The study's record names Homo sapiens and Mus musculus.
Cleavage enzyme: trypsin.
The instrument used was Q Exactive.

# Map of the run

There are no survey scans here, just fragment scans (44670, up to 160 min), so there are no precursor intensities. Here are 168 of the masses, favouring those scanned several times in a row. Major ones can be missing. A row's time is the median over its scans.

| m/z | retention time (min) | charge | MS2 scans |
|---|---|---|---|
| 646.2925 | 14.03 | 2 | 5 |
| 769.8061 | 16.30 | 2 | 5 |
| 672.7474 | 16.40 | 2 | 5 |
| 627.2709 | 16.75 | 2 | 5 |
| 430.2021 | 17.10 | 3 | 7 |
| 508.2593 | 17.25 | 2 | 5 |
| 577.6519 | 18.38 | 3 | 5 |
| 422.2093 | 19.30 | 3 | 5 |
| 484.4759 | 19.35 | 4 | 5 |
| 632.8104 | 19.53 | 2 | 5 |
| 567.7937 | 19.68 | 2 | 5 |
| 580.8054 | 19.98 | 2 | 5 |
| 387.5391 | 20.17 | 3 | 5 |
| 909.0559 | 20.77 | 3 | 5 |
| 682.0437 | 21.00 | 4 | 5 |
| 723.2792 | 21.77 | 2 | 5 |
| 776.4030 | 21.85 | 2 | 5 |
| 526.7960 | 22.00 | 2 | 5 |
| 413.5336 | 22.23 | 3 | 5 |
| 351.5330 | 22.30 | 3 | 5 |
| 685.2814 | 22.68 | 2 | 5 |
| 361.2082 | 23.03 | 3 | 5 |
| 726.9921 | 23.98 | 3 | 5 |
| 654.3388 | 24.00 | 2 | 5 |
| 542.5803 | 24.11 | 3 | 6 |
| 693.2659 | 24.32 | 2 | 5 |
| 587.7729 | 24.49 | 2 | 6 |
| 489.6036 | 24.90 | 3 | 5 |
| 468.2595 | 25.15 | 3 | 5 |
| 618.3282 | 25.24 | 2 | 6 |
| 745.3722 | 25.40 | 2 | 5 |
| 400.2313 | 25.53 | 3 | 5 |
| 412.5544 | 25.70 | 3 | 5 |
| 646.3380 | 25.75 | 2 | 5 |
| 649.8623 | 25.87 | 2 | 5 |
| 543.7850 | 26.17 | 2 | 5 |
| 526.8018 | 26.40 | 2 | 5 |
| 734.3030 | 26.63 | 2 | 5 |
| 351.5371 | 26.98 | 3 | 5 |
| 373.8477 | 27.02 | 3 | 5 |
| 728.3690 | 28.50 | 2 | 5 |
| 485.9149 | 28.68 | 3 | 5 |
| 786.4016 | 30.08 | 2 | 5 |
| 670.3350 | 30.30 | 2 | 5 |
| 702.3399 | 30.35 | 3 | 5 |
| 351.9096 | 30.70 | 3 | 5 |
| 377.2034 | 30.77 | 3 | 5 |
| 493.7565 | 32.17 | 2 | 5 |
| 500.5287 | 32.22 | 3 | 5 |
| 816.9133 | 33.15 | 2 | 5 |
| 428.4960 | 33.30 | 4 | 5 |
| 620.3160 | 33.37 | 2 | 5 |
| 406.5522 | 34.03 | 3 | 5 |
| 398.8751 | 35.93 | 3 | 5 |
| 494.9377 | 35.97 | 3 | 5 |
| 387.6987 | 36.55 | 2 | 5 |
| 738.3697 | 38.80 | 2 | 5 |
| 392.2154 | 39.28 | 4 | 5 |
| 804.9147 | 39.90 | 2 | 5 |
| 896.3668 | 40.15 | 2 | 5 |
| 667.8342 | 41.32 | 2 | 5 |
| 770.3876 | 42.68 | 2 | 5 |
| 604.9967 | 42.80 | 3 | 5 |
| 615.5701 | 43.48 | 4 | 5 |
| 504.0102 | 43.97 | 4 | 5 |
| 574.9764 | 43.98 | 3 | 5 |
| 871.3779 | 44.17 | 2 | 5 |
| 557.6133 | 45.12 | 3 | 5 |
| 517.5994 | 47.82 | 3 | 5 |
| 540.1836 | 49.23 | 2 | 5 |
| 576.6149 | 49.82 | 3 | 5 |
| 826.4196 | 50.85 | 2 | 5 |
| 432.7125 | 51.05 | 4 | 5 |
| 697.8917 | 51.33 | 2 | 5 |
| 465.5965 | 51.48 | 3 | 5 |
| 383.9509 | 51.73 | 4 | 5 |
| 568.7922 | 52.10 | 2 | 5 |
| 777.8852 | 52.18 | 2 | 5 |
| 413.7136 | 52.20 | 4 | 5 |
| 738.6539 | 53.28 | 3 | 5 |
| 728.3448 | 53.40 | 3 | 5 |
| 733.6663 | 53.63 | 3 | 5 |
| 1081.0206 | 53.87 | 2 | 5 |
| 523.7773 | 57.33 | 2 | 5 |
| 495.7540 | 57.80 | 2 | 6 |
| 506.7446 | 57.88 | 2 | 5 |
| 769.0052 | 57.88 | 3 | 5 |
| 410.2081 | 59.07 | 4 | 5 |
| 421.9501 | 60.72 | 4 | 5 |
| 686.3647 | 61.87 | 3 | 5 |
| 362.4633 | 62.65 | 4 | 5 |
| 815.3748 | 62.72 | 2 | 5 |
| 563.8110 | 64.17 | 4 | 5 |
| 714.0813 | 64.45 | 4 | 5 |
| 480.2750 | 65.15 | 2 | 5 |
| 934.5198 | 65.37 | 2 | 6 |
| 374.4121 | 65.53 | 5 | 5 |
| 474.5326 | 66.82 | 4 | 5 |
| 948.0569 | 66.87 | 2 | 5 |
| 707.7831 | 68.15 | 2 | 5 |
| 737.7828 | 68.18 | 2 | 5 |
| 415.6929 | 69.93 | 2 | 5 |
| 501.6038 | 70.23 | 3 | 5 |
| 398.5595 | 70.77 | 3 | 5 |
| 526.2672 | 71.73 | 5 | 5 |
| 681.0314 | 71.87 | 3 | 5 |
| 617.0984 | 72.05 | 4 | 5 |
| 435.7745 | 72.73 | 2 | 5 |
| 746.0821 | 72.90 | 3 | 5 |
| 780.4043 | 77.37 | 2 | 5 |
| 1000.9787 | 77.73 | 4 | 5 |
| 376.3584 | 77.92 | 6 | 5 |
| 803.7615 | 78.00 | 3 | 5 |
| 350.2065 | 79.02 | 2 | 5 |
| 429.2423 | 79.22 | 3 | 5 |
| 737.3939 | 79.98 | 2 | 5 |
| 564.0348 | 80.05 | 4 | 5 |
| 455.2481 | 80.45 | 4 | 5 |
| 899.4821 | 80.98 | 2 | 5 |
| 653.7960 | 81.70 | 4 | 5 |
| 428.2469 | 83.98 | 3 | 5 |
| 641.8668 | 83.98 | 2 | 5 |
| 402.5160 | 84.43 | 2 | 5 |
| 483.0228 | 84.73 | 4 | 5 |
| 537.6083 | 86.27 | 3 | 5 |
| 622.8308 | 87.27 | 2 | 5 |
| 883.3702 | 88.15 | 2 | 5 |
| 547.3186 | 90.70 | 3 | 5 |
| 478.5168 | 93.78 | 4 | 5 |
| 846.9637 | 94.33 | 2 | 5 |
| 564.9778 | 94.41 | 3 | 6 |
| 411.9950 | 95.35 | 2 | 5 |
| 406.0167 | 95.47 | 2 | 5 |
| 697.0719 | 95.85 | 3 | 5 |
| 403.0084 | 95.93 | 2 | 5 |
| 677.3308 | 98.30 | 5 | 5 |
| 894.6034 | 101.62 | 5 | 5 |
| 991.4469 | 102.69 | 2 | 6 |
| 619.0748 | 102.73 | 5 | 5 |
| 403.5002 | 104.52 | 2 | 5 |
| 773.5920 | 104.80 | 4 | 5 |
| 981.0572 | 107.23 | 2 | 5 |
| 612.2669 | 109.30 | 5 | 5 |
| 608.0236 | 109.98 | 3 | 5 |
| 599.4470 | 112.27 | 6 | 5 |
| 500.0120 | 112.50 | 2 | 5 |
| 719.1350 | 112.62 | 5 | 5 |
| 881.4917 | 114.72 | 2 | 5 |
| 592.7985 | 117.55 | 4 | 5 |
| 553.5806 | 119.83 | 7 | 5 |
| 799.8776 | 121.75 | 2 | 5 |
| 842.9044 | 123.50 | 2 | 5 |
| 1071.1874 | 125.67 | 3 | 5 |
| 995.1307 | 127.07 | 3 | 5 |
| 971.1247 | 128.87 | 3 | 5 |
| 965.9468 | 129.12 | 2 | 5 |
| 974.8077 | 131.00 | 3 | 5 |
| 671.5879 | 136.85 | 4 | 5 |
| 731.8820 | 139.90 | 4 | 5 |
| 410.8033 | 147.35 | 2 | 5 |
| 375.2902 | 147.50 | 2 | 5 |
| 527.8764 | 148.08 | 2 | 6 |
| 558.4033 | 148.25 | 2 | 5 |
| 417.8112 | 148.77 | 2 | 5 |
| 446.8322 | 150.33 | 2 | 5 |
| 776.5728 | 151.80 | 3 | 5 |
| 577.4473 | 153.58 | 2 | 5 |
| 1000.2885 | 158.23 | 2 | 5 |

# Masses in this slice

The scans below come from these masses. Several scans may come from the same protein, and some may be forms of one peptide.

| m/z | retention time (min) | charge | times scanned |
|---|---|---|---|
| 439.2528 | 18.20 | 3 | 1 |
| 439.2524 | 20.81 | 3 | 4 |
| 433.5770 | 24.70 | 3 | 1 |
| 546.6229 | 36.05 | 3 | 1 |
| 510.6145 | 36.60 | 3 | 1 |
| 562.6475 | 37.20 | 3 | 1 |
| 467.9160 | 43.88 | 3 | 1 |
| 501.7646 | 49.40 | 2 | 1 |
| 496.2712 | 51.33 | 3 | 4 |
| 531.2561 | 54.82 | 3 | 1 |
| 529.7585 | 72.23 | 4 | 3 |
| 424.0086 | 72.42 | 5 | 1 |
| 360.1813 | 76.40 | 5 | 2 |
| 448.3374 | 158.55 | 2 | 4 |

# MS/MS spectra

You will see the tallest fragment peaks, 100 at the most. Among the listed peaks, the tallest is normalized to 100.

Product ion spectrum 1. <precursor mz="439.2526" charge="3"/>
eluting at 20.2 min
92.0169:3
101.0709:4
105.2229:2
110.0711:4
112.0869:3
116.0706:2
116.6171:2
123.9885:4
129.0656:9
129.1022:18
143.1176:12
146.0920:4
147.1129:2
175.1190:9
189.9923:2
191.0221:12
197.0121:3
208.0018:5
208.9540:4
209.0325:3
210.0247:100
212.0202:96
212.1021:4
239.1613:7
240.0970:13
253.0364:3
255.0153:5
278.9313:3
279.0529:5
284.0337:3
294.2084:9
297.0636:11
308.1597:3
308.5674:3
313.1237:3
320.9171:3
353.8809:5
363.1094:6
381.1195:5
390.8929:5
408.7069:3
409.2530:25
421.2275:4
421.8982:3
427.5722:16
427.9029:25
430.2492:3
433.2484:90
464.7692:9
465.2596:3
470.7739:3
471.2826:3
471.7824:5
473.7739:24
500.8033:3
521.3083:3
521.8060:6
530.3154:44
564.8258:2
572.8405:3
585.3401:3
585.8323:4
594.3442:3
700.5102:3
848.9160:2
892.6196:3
Hits: {"QQLETEKKRR": "99%"}
Source protein: Ezrin (EZR, P15311)
Fragment annotation: 101.0709 = a1; 112.0869 = imm R-NH3; 175.1190 = y1; 240.0970 = b2-NH3; 294.2084 = y4^2; 353.8809 = y8^3; 409.2530 = y6^2; 433.2484 = parent-H2O^3; 464.7692 = y7-H2O^2; 465.2596 = y7-NH3^2; 473.7739 = y7^2; 521.3083 = y8-H2O^2; 521.8060 = y8-NH3^2; 530.3154 = y8^2; 585.3401 = y9-H2O^2; 585.8323 = y9-NH3^2; 594.3442 = y9^2

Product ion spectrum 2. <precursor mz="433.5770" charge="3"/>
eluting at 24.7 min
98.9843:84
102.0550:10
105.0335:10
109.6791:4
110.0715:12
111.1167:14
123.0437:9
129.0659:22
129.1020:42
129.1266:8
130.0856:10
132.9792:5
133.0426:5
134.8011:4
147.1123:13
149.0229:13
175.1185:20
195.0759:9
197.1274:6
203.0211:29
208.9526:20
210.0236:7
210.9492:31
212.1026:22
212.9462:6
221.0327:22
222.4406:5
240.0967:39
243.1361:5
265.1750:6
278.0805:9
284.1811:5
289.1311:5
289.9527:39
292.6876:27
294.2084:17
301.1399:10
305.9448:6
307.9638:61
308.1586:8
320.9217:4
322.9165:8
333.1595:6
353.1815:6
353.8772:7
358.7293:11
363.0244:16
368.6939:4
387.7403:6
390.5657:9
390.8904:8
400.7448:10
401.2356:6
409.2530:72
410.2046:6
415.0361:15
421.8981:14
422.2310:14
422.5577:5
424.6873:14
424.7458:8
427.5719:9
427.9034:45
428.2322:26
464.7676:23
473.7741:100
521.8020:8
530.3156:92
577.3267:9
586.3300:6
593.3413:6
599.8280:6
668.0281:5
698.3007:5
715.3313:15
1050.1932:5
Compared with scan 1, this peptide measures about 17.03 Da lighter. The peaks in common include that scan's y1, y4^2, y6^2, y7^2, y8^2 and y8^3.
Hits: {"(-17.03)-QQLETEKKRR": "99%"}
Source protein: Ezrin (EZR, P15311)
Fragment annotation: 102.0550 = imm E; 175.1185 = y1; 212.1026 = a2; 240.0967 = b2; 294.2084 = y4^2; 353.1815 = b3; 353.8772 = y8^3; 358.7293 = y5^2; 409.2530 = y6^2; 427.5719 = parent-H2O^3; 427.9034 = parent-NH3^3; 464.7676 = y7-H2O^2; 473.7741 = y7^2; 521.8020 = y8-NH3^2; 530.3156 = y8^2

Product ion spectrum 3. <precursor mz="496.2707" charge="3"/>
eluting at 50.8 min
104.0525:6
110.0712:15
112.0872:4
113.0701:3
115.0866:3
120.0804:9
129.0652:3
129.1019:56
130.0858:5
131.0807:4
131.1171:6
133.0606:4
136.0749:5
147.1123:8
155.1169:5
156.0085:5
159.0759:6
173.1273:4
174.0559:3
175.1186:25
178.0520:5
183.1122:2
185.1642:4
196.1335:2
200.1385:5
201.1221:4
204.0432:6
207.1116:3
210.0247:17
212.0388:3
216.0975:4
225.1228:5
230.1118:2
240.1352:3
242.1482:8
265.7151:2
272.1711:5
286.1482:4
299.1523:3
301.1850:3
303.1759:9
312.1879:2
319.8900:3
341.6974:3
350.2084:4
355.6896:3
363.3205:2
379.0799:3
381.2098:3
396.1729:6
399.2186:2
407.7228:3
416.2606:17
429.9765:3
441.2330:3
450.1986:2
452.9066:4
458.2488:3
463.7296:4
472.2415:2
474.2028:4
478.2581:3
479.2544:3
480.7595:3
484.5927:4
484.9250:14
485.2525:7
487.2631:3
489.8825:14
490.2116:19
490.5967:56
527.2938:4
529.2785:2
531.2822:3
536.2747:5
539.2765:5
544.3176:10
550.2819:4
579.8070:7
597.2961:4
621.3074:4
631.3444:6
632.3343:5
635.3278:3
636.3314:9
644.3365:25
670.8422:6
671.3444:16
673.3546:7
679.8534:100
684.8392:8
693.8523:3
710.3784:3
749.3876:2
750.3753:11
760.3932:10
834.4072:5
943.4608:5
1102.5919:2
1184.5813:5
Hits: {"KAERELSEQIQR": "99%"}
Source protein: Ezrin (EZR, P15311)
Fragment annotation: 112.0872 = imm R-NH3; 173.1273 = internal LS-CO; 175.1186 = y1; 183.1122 = b2-NH3; 200.1385 = b2; 201.1221 = internal LS; 242.1482 = internal QI; 286.1482 = y2-NH3; 299.1523 = b5-NH3^2; 301.1850 = a3; 303.1759 = y2; 355.6896 = b6-NH3^2; 407.7228 = b7^2; 416.2606 = y3; 463.7296 = b8-NH3^2; 472.2415 = b8^2; 490.5967 = parent-NH3^3; 527.2938 = y4-NH3; 536.2747 = b9^2; 544.3176 = y4; 579.8070 = y9^2; 597.2961 = b5-NH3; 635.3278 = y10-H2O^2; 644.3365 = y10^2; 670.8422 = y11-H2O^2; 671.3444 = y11-NH3^2; 673.3546 = y5; 679.8534 = y11^2; 710.3784 = b6-NH3; 760.3932 = y6

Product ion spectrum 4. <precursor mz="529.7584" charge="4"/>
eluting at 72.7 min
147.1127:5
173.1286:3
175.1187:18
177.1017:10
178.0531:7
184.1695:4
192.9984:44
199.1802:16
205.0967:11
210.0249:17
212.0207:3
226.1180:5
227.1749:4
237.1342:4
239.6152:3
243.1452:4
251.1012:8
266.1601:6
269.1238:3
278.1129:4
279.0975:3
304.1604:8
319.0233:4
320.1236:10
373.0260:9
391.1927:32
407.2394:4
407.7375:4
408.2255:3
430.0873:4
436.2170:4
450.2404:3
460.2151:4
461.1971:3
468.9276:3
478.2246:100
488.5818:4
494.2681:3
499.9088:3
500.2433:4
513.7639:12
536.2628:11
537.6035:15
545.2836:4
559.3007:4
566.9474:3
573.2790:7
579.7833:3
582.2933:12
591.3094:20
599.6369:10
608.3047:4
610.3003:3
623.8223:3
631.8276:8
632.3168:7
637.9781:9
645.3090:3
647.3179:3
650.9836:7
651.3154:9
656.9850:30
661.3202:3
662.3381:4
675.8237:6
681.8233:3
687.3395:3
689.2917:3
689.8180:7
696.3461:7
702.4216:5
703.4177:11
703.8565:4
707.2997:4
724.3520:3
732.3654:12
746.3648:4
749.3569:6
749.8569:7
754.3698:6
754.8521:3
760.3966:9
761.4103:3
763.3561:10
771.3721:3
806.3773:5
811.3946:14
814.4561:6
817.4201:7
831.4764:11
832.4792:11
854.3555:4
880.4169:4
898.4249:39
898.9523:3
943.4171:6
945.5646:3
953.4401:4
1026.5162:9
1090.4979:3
Hits: {"FGDYNKEVHKSGYLSSER": "99%"}
Source protein: Ezrin (EZR, P15311)
Fragment annotation: 175.1187 = y1; 177.1017 = a2; 205.0967 = b2; 237.1342 = internal VH; 239.6152 = y4^2; 243.1452 = internal NK; 251.1012 = internal DY-CO; 266.1601 = internal HK; 278.1129 = internal YN; 279.0975 = internal DY; 304.1604 = y2; 320.1236 = b3; 391.1927 = y3; 436.2170 = internal KSGY; 460.2151 = y4-H2O; 461.1971 = y4-NH3; 478.2246 = y4; 494.2681 = internal KEVH; 513.7639 = y9^2; 545.2836 = y14^3; 582.2933 = y10^2; 591.3094 = y5; 599.6369 = y15^3; 631.8276 = y11^2; 637.9781 = y16^3; 656.9850 = y17^3; 681.8233 = b12^2; 687.3395 = y12-H2O^2; 696.3461 = y12^2; 754.3698 = y6; 760.3966 = y13^2; 763.3561 = b13^2; 811.3946 = y7; 817.4201 = y14^2; 880.4169 = y8-H2O; 898.4249 = y8; 898.9523 = y15^2; 953.4401 = b8; 1026.5162 = y9; 1090.4979 = b9

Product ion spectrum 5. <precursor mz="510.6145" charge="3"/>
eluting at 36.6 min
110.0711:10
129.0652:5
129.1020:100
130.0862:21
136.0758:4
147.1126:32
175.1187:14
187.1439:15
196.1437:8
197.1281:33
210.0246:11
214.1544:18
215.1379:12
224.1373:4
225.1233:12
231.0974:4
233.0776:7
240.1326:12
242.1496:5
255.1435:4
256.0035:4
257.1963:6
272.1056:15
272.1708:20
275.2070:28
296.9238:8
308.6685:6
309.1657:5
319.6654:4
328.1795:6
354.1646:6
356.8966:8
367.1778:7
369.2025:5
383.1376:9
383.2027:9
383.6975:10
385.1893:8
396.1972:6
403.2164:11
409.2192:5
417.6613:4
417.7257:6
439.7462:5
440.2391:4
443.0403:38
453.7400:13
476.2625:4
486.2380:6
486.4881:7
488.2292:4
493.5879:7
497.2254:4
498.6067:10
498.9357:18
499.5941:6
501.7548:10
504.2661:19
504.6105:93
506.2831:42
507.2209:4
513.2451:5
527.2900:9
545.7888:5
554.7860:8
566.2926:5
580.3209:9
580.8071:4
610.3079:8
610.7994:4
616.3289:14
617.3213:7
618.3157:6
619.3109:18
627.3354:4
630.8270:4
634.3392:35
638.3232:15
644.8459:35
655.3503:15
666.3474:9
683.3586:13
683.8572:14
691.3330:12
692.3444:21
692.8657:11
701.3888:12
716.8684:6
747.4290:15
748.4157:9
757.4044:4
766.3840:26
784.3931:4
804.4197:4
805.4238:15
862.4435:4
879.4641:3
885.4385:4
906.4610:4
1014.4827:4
Hits: {"QLERQQLETEKK": "99%"}
Source protein: Ezrin (EZR, P15311)
Fragment annotation: 129.1020 = y1-H2O; 130.0862 = y1-NH3; 147.1126 = y1; 214.1544 = a2; 224.1373 = b2-H2O; 225.1233 = b2-NH3; 231.0974 = internal ET; 242.1496 = b2; 255.1435 = b4-H2O^2; 257.1963 = y2-H2O; 275.2070 = y2; 308.6685 = y5-H2O^2; 319.6654 = b5-NH3^2; 328.1795 = b5^2; 354.1646 = b3-NH3; 383.2027 = b6-H2O^2; 383.6975 = b6-NH3^2; 439.7462 = b7-H2O^2; 440.2391 = b7-NH3^2; 504.2661 = b8-H2O^2; 504.6105 = parent-H2O^3; 527.2900 = b4; 554.7860 = b9-H2O^2; 580.3209 = y9^2; 616.3289 = y5-H2O; 619.3109 = b10-H2O^2; 634.3392 = y5; 638.3232 = b5-NH3; 644.8459 = y10^2; 655.3503 = b5; 683.3586 = b11-H2O^2; 683.8572 = b11-NH3^2; 701.3888 = y11^2; 747.4290 = y6; 766.3840 = b6-NH3; 879.4641 = b7-NH3

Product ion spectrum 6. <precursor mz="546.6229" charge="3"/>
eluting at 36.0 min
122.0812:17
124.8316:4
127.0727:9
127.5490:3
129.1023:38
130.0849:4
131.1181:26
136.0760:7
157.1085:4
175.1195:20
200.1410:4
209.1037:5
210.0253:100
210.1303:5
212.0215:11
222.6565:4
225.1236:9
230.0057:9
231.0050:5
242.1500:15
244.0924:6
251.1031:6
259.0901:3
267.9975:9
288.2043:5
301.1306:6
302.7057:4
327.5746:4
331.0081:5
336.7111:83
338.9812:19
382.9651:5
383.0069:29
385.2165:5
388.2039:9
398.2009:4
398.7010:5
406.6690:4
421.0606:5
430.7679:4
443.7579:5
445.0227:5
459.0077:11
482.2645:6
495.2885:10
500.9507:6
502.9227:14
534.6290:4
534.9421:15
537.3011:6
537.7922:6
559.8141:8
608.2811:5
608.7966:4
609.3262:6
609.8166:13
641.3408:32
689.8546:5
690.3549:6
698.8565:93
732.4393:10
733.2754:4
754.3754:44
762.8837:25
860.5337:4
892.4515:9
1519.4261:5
Hits: {"LQDYEEKTKKAER": "99%"}
Source protein: Ezrin (EZR, P15311)
Fragment annotation: 136.0760 = imm Y; 157.1085 = y1-H2O; 175.1195 = y1; 225.1236 = b2-NH3; 242.1500 = b2; 430.7679 = y7^2; 495.2885 = y8^2; 559.8141 = y9^2; 641.3408 = y10^2; 689.8546 = y11-H2O^2; 690.3549 = y11-NH3^2; 698.8565 = y11^2; 732.4393 = y6; 754.3754 = y12-NH3^2; 762.8837 = y12^2; 860.5337 = y7

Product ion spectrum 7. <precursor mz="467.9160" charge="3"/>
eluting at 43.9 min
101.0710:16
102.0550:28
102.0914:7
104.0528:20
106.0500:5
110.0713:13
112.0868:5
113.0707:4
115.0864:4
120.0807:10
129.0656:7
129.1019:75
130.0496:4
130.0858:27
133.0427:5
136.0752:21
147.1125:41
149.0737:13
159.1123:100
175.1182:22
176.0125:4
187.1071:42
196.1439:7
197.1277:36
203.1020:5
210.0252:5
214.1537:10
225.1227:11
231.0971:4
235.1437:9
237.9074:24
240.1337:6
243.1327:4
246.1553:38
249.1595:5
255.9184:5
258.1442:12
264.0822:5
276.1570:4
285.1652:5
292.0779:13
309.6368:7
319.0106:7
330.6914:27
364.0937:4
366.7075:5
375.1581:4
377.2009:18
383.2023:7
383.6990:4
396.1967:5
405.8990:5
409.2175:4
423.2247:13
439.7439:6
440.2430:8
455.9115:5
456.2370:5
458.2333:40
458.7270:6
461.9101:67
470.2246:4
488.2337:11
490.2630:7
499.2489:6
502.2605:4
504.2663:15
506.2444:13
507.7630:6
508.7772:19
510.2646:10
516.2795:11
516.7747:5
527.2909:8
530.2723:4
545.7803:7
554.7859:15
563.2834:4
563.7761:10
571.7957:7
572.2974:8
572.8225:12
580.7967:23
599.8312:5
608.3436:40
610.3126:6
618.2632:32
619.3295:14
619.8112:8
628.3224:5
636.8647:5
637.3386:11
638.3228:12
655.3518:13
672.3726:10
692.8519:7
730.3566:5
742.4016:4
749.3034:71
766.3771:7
Compared with scan 5, this peptide measures about 128.10 Da lighter. Recurring here: that scan's b4, b5 and y1. Moved by the same mass, divided by the ion's charge: that scan's y5 to 506.2444 (y4 here), y6 to 619.3295 (y5 here), y9^2 to 516.2795 (y8^2 here), y10^2 to 580.7967 (y9^2 here), y11^2 to 637.3386 (y10^2 here).
Hits: {"QLERQQLETEK": "99%"}
Source protein: Ezrin (EZR, P15311)
Fragment annotation: 101.0710 = a1; 102.0550 = imm E; 112.0868 = imm R-NH3; 129.1019 = y1-H2O; 130.0858 = y1-NH3; 147.1125 = y1; 214.1537 = a2; 225.1227 = b2-NH3; 258.1442 = y2-H2O; 276.1570 = y2; 377.2009 = y3; 383.2023 = b6-H2O^2; 383.6990 = b6-NH3^2; 439.7439 = b7-H2O^2; 461.9101 = parent-H2O^3; 488.2337 = y4-H2O; 499.2489 = internal QQLE; 504.2663 = b8-H2O^2; 506.2444 = y4; 507.7630 = y8-NH3^2; 510.2646 = b4-NH3; 516.2795 = y8^2; 527.2909 = b4; 554.7859 = b9-H2O^2; 571.7957 = y9-H2O^2; 572.2974 = y9-H2O^2 iso1; 580.7967 = y9^2; 619.3295 = y5; 628.3224 = b10^2; 637.3386 = y10^2; 638.3228 = b5-NH3; 655.3518 = b5; 730.3566 = y6-NH3; 766.3771 = b6-NH3

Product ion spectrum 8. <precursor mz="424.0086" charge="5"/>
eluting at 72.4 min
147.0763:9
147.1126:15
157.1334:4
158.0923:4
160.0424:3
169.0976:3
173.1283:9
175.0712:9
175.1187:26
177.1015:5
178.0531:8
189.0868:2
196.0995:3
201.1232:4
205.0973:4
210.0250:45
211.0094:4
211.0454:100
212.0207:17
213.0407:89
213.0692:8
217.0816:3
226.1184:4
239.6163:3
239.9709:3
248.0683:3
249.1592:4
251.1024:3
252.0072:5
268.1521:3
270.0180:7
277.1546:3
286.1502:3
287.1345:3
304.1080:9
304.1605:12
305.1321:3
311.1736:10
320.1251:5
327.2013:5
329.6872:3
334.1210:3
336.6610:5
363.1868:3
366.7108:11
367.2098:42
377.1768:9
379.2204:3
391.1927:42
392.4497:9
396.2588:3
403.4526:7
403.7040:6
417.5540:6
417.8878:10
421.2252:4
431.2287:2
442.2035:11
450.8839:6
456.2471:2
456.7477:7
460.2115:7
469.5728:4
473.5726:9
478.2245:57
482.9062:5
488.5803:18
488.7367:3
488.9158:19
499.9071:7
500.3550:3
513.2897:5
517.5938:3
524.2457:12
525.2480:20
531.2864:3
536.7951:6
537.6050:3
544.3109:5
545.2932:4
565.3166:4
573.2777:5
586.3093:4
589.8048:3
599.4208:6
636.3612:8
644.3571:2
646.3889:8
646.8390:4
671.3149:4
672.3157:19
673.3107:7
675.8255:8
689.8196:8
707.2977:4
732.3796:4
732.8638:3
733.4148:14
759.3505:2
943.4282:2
Same neutral mass as scan 4, at another charge and at about the same time. Recurring here: that scan's b2, b3, y1, y2, y3, y4 and y4^2.
Hits: {"FGDYNKEVHKSGYLSSER": "90%"}
Source protein: Ezrin (EZR, P15311)
Fragment annotation: 158.0923 = y1-NH3; 175.1187 = y1; 177.1015 = a2; 196.0995 = y3^2; 205.0973 = b2; 239.6163 = y4^2; 286.1502 = y2-H2O; 287.1345 = y2-NH3; 304.1605 = y2; 320.1251 = b3; 391.1927 = y3; 460.2115 = y4-H2O; 478.2245 = y4; 673.3107 = b12-NH3^2

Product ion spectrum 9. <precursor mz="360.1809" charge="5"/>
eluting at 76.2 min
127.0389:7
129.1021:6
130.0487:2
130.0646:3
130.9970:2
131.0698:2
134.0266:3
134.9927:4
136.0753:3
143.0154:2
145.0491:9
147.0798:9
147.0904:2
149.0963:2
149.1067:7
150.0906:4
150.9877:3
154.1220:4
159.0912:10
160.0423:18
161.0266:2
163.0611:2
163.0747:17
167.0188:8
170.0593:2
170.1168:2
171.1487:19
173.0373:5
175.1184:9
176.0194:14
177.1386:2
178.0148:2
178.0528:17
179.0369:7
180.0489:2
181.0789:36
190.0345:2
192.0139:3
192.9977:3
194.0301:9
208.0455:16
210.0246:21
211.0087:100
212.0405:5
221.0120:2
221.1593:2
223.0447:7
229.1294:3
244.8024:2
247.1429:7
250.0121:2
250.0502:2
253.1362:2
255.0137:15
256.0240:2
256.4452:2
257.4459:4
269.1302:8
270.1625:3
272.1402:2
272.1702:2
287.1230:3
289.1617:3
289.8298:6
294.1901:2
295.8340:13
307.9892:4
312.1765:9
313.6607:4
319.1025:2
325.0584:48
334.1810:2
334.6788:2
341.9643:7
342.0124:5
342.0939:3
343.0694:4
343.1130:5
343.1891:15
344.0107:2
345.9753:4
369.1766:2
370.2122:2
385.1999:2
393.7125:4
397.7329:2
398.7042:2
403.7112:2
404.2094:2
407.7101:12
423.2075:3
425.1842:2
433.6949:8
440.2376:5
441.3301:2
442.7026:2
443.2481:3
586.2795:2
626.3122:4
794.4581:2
Hits: {"RRKEDEVEEWQHR": "90%"}
Source protein: Ezrin (EZR, P15311)
Fragment annotation: 159.0912 = imm W; 175.1184 = y1; 229.1294 = b5^3; 272.1402 = b6^3; 312.1765 = y2; 313.6607 = y4^2; 334.1810 = b5-H2O^2; 334.6788 = b5-NH3^2; 343.1891 = b5^2; 369.1766 = y5-H2O^2; 398.7042 = b6-H2O^2; 407.7101 = b6^2; 423.2075 = y3-NH3; 433.6949 = y6-H2O^2; 440.2376 = y3; 442.7026 = y6^2; 626.3122 = y4

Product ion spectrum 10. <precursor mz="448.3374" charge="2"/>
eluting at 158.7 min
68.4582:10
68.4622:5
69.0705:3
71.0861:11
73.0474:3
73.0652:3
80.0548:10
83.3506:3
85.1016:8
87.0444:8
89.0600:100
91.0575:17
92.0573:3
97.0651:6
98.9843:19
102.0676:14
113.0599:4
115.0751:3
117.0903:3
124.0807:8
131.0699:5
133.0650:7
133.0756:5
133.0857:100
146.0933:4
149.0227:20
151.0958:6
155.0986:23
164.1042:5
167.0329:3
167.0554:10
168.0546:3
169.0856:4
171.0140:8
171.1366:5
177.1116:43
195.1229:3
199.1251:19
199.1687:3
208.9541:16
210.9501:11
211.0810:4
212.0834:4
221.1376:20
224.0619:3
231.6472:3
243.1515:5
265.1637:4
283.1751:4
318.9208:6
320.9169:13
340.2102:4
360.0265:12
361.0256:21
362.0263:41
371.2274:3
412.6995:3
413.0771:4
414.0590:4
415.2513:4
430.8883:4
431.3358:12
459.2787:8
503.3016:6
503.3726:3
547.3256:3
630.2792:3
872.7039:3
Hits: no reliable match

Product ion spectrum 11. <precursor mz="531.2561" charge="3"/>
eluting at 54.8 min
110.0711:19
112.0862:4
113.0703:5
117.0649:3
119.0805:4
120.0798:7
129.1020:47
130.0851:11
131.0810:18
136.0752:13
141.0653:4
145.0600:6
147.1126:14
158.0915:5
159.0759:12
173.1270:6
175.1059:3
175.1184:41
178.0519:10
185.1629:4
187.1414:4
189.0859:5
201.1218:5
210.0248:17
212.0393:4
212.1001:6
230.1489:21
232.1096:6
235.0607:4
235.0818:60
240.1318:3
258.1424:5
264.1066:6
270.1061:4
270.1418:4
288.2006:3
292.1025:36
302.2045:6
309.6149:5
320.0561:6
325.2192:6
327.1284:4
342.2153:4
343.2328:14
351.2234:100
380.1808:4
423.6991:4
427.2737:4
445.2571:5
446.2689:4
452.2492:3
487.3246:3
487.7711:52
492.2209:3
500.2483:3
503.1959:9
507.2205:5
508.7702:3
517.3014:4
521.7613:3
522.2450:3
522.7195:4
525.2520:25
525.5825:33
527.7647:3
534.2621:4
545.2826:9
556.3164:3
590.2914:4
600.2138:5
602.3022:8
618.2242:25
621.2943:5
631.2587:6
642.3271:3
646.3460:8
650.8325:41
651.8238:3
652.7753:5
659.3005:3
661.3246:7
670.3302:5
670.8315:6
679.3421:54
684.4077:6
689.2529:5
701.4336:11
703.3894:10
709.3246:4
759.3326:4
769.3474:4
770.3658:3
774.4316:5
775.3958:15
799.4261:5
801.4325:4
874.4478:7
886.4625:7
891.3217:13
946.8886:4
Hits: {"HN(-17.03)GPNDASDGTVRLR": "75%"}
Source protein: Heterogeneous nuclear ribonucleoprotein H3 (HNRNPH3, P31942), if the peptide is right
Fragment annotation: 110.0711 = imm H; 112.0862 = imm R-NH3; 131.0810 = internal AS-CO; 141.0653 = internal AS-H2O; 158.0915 = y1-NH3; 159.0759 = internal AS; 173.1270 = internal TV-CO; 175.1184 = y1; 201.1218 = internal TV; 212.1001 = internal PN; 235.0818 = b2; 240.1318 = internal GTV-H2O; 258.1424 = internal GTV; 264.1066 = a3; 288.2006 = y2; 292.1025 = b3; 309.6149 = b6^2; 327.1284 = internal PND; 342.2153 = y6-H2O^2; 351.2234 = y6^2; 427.2737 = y3-NH3; 452.2492 = y8^2; 487.7711 = y9^2; 503.1959 = b5; 525.2520 = parent-H2O^3; 525.5825 = parent-NH3^3; 545.2826 = y10^2; 600.2138 = b6-H2O; 602.3022 = y11^2; 618.2242 = b6; 642.3271 = y12-NH3^2; 650.8325 = y12^2; 652.7753 = b13^2; 670.3302 = y13-H2O^2; 670.8315 = y13-NH3^2; 679.3421 = y13^2; 684.4077 = y6-NH3; 689.2529 = b7; 701.4336 = y6; 709.3246 = b14^2; 799.4261 = y7-NH3; 886.4625 = y8-NH3; 891.3217 = b9

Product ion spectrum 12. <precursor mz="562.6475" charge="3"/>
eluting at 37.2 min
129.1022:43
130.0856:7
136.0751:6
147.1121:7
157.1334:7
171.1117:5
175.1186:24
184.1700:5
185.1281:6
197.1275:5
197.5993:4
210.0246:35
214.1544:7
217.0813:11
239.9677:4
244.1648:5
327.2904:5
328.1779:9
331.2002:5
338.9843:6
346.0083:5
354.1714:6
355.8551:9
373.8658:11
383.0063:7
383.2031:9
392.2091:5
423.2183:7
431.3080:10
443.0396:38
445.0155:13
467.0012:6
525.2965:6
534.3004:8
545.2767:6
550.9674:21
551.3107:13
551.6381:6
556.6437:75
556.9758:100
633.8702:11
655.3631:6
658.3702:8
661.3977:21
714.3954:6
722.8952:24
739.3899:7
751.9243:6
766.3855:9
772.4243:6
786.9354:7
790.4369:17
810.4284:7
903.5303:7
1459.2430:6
Relative to scan 5, this peptide measures about 156.10 Da heavier. Recurring here: scan 5's b5 and b5^2. Shifted by that mass, divided by the ion's charge: that scan's y2 to 431.3080 (y3 here), y5 to 790.4369 (y6 here), y6 to 903.5303 (y7 here), y9^2 to 658.3702 (y10^2 here), y10^2 to 722.8952 (y11^2 here).
Hits: {"QLERQQLETEKKR": "99%"}
Source protein: Ezrin (EZR, P15311)
Fragment annotation: 175.1186 = y1; 214.1544 = a2; 328.1779 = b5^2; 331.2002 = y5^2; 354.1714 = b3-NH3; 383.2031 = b6-H2O^2; 392.2091 = b6^2; 431.3080 = y3; 556.6437 = parent-H2O^3; 556.9758 = parent-NH3^3; 655.3631 = b5; 658.3702 = y10^2; 661.3977 = y5; 714.3954 = y11-NH3^2; 722.8952 = y11^2; 766.3855 = b6-NH3; 772.4243 = y6-H2O; 790.4369 = y6; 903.5303 = y7

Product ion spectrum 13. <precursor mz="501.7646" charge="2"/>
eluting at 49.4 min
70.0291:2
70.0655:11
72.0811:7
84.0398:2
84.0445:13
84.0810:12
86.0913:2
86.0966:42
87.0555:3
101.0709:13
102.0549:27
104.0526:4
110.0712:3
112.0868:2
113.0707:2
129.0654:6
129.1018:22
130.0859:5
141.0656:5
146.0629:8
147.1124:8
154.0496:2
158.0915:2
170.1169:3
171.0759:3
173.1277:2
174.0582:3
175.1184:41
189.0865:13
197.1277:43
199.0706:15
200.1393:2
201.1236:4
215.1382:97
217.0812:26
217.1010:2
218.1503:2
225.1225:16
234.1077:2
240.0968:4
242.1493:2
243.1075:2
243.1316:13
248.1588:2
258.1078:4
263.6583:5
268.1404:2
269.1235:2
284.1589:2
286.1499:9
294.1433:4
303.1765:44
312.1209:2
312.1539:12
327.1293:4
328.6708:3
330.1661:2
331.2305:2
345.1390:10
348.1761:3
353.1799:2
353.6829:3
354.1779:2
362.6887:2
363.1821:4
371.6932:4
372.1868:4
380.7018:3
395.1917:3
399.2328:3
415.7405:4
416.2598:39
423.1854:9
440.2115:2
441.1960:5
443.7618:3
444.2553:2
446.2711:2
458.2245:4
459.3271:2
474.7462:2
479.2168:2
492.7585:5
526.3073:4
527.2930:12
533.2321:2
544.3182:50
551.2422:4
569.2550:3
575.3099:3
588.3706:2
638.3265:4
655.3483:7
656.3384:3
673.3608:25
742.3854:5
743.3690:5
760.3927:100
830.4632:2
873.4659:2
Against scan 3, the neutral mass is about 484.28 Da lighter. Recurring here: that scan's y1, y2, y3, y4, y5 and y6.
Hits: {"ELSEQIQR": "99%"}
Source protein: Ezrin (EZR, P15311)
Fragment annotation: 84.0445 = imm E-H2O; 86.0966 = imm L/I; 101.0709 = imm Q; 102.0549 = a1; 112.0868 = imm R-NH3; 158.0915 = y1-NH3; 173.1277 = internal LS-CO; 175.1184 = y1; 189.0865 = internal SE-CO; 199.0706 = internal SE-H2O; 201.1236 = internal LS; 215.1382 = a2; 217.0812 = internal SE; 225.1225 = b2-H2O; 240.0968 = internal EQ-H2O; 242.1493 = internal QI; 243.1316 = b2; 258.1078 = internal EQ; 286.1499 = y2-NH3; 303.1765 = y2; 312.1539 = b3-H2O; 327.1293 = internal SEQ-H2O; 328.6708 = y5-NH3^2; 330.1661 = b3; 345.1390 = internal SEQ; 371.6932 = y6-H2O^2; 372.1868 = y6-NH3^2; 380.7018 = y6^2; 399.2328 = y3-NH3; 416.2598 = y3; 441.1960 = b4-H2O; 458.2245 = internal LSEQ; 492.7585 = parent-H2O^2; 526.3073 = y4-H2O; 527.2930 = y4-NH3; 544.3182 = y4; 569.2550 = b5-H2O; 655.3483 = y5-H2O; 656.3384 = y5-NH3; 673.3608 = y5; 742.3854 = y6-H2O; 743.3690 = y6-NH3; 760.3927 = y6

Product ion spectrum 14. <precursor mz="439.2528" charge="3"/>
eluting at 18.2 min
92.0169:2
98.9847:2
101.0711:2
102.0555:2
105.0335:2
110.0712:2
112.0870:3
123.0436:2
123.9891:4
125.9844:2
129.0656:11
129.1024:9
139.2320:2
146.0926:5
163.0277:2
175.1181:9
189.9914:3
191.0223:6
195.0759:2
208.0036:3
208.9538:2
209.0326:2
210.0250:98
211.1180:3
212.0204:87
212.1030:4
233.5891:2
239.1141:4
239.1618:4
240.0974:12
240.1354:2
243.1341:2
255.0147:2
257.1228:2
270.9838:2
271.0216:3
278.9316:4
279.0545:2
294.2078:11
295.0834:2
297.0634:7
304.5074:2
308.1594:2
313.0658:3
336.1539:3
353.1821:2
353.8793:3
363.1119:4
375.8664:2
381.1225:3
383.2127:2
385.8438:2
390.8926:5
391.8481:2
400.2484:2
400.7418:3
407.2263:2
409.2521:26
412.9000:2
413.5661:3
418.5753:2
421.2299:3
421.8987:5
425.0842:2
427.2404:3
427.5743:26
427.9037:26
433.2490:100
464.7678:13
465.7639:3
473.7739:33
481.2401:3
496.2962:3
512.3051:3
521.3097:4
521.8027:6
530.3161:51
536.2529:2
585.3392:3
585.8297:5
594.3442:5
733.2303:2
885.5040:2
Same precursor as scan 1, but 2 min earlier. Recurring here: that scan's y1, y4^2, y6^2, y7^2, y8^2, y8^3 and y9^2.
Hits: {"QQLETEKKRR": "99%"}
Source protein: Ezrin (EZR, P15311)
Fragment annotation: 101.0711 = a1; 102.0555 = imm E; 112.0870 = imm R-NH3; 175.1181 = y1; 239.1141 = b2-H2O; 240.0974 = b2-NH3; 243.1341 = internal LE; 257.1228 = b2; 294.2078 = y4^2; 353.1821 = b3-NH3; 353.8793 = y8^3; 400.2484 = y6-H2O^2; 400.7418 = y6-NH3^2; 409.2521 = y6^2; 433.2490 = parent-H2O^3; 464.7678 = y7-H2O^2; 473.7739 = y7^2; 481.2401 = b4-H2O; 521.3097 = y8-H2O^2; 521.8027 = y8-NH3^2; 530.3161 = y8^2; 585.3392 = y9-H2O^2; 585.8297 = y9-NH3^2; 594.3442 = y9^2

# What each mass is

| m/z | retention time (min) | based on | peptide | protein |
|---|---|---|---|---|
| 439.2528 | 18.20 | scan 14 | QQLETEKKRR | EZR |
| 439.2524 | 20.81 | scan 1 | QQLETEKKRR | EZR |
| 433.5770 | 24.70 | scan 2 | (-17.03)-QQLETEKKRR | EZR |
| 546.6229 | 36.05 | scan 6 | LQDYEEKTKKAER | EZR |
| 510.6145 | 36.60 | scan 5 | QLERQQLETEKK | EZR |
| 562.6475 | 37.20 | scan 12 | QLERQQLETEKKR | EZR |
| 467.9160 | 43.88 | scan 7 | QLERQQLETEK | EZR |
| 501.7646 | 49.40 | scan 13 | ELSEQIQR | EZR |
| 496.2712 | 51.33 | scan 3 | KAERELSEQIQR | EZR |
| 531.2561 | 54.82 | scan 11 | HN(-17.03)GPNDASDGTVRLR (uncertain) | HNRNPH3, if the peptide is right |
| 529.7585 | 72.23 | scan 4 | FGDYNKEVHKSGYLSSER | EZR |
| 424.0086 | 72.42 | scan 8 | FGDYNKEVHKSGYLSSER | EZR |
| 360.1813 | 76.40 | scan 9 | RRKEDEVEEWQHR | EZR |
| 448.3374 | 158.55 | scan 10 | unknown | - |

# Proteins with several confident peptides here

- Scans 1, 2, 3, 4, 5, 6, 7, 8, 9, 12, 13 and 14: 9 peptides of Ezrin (EZR, P15311). These scans cover residues 134-151, 317-330, 351-371 and 436-448 of its 586 residues.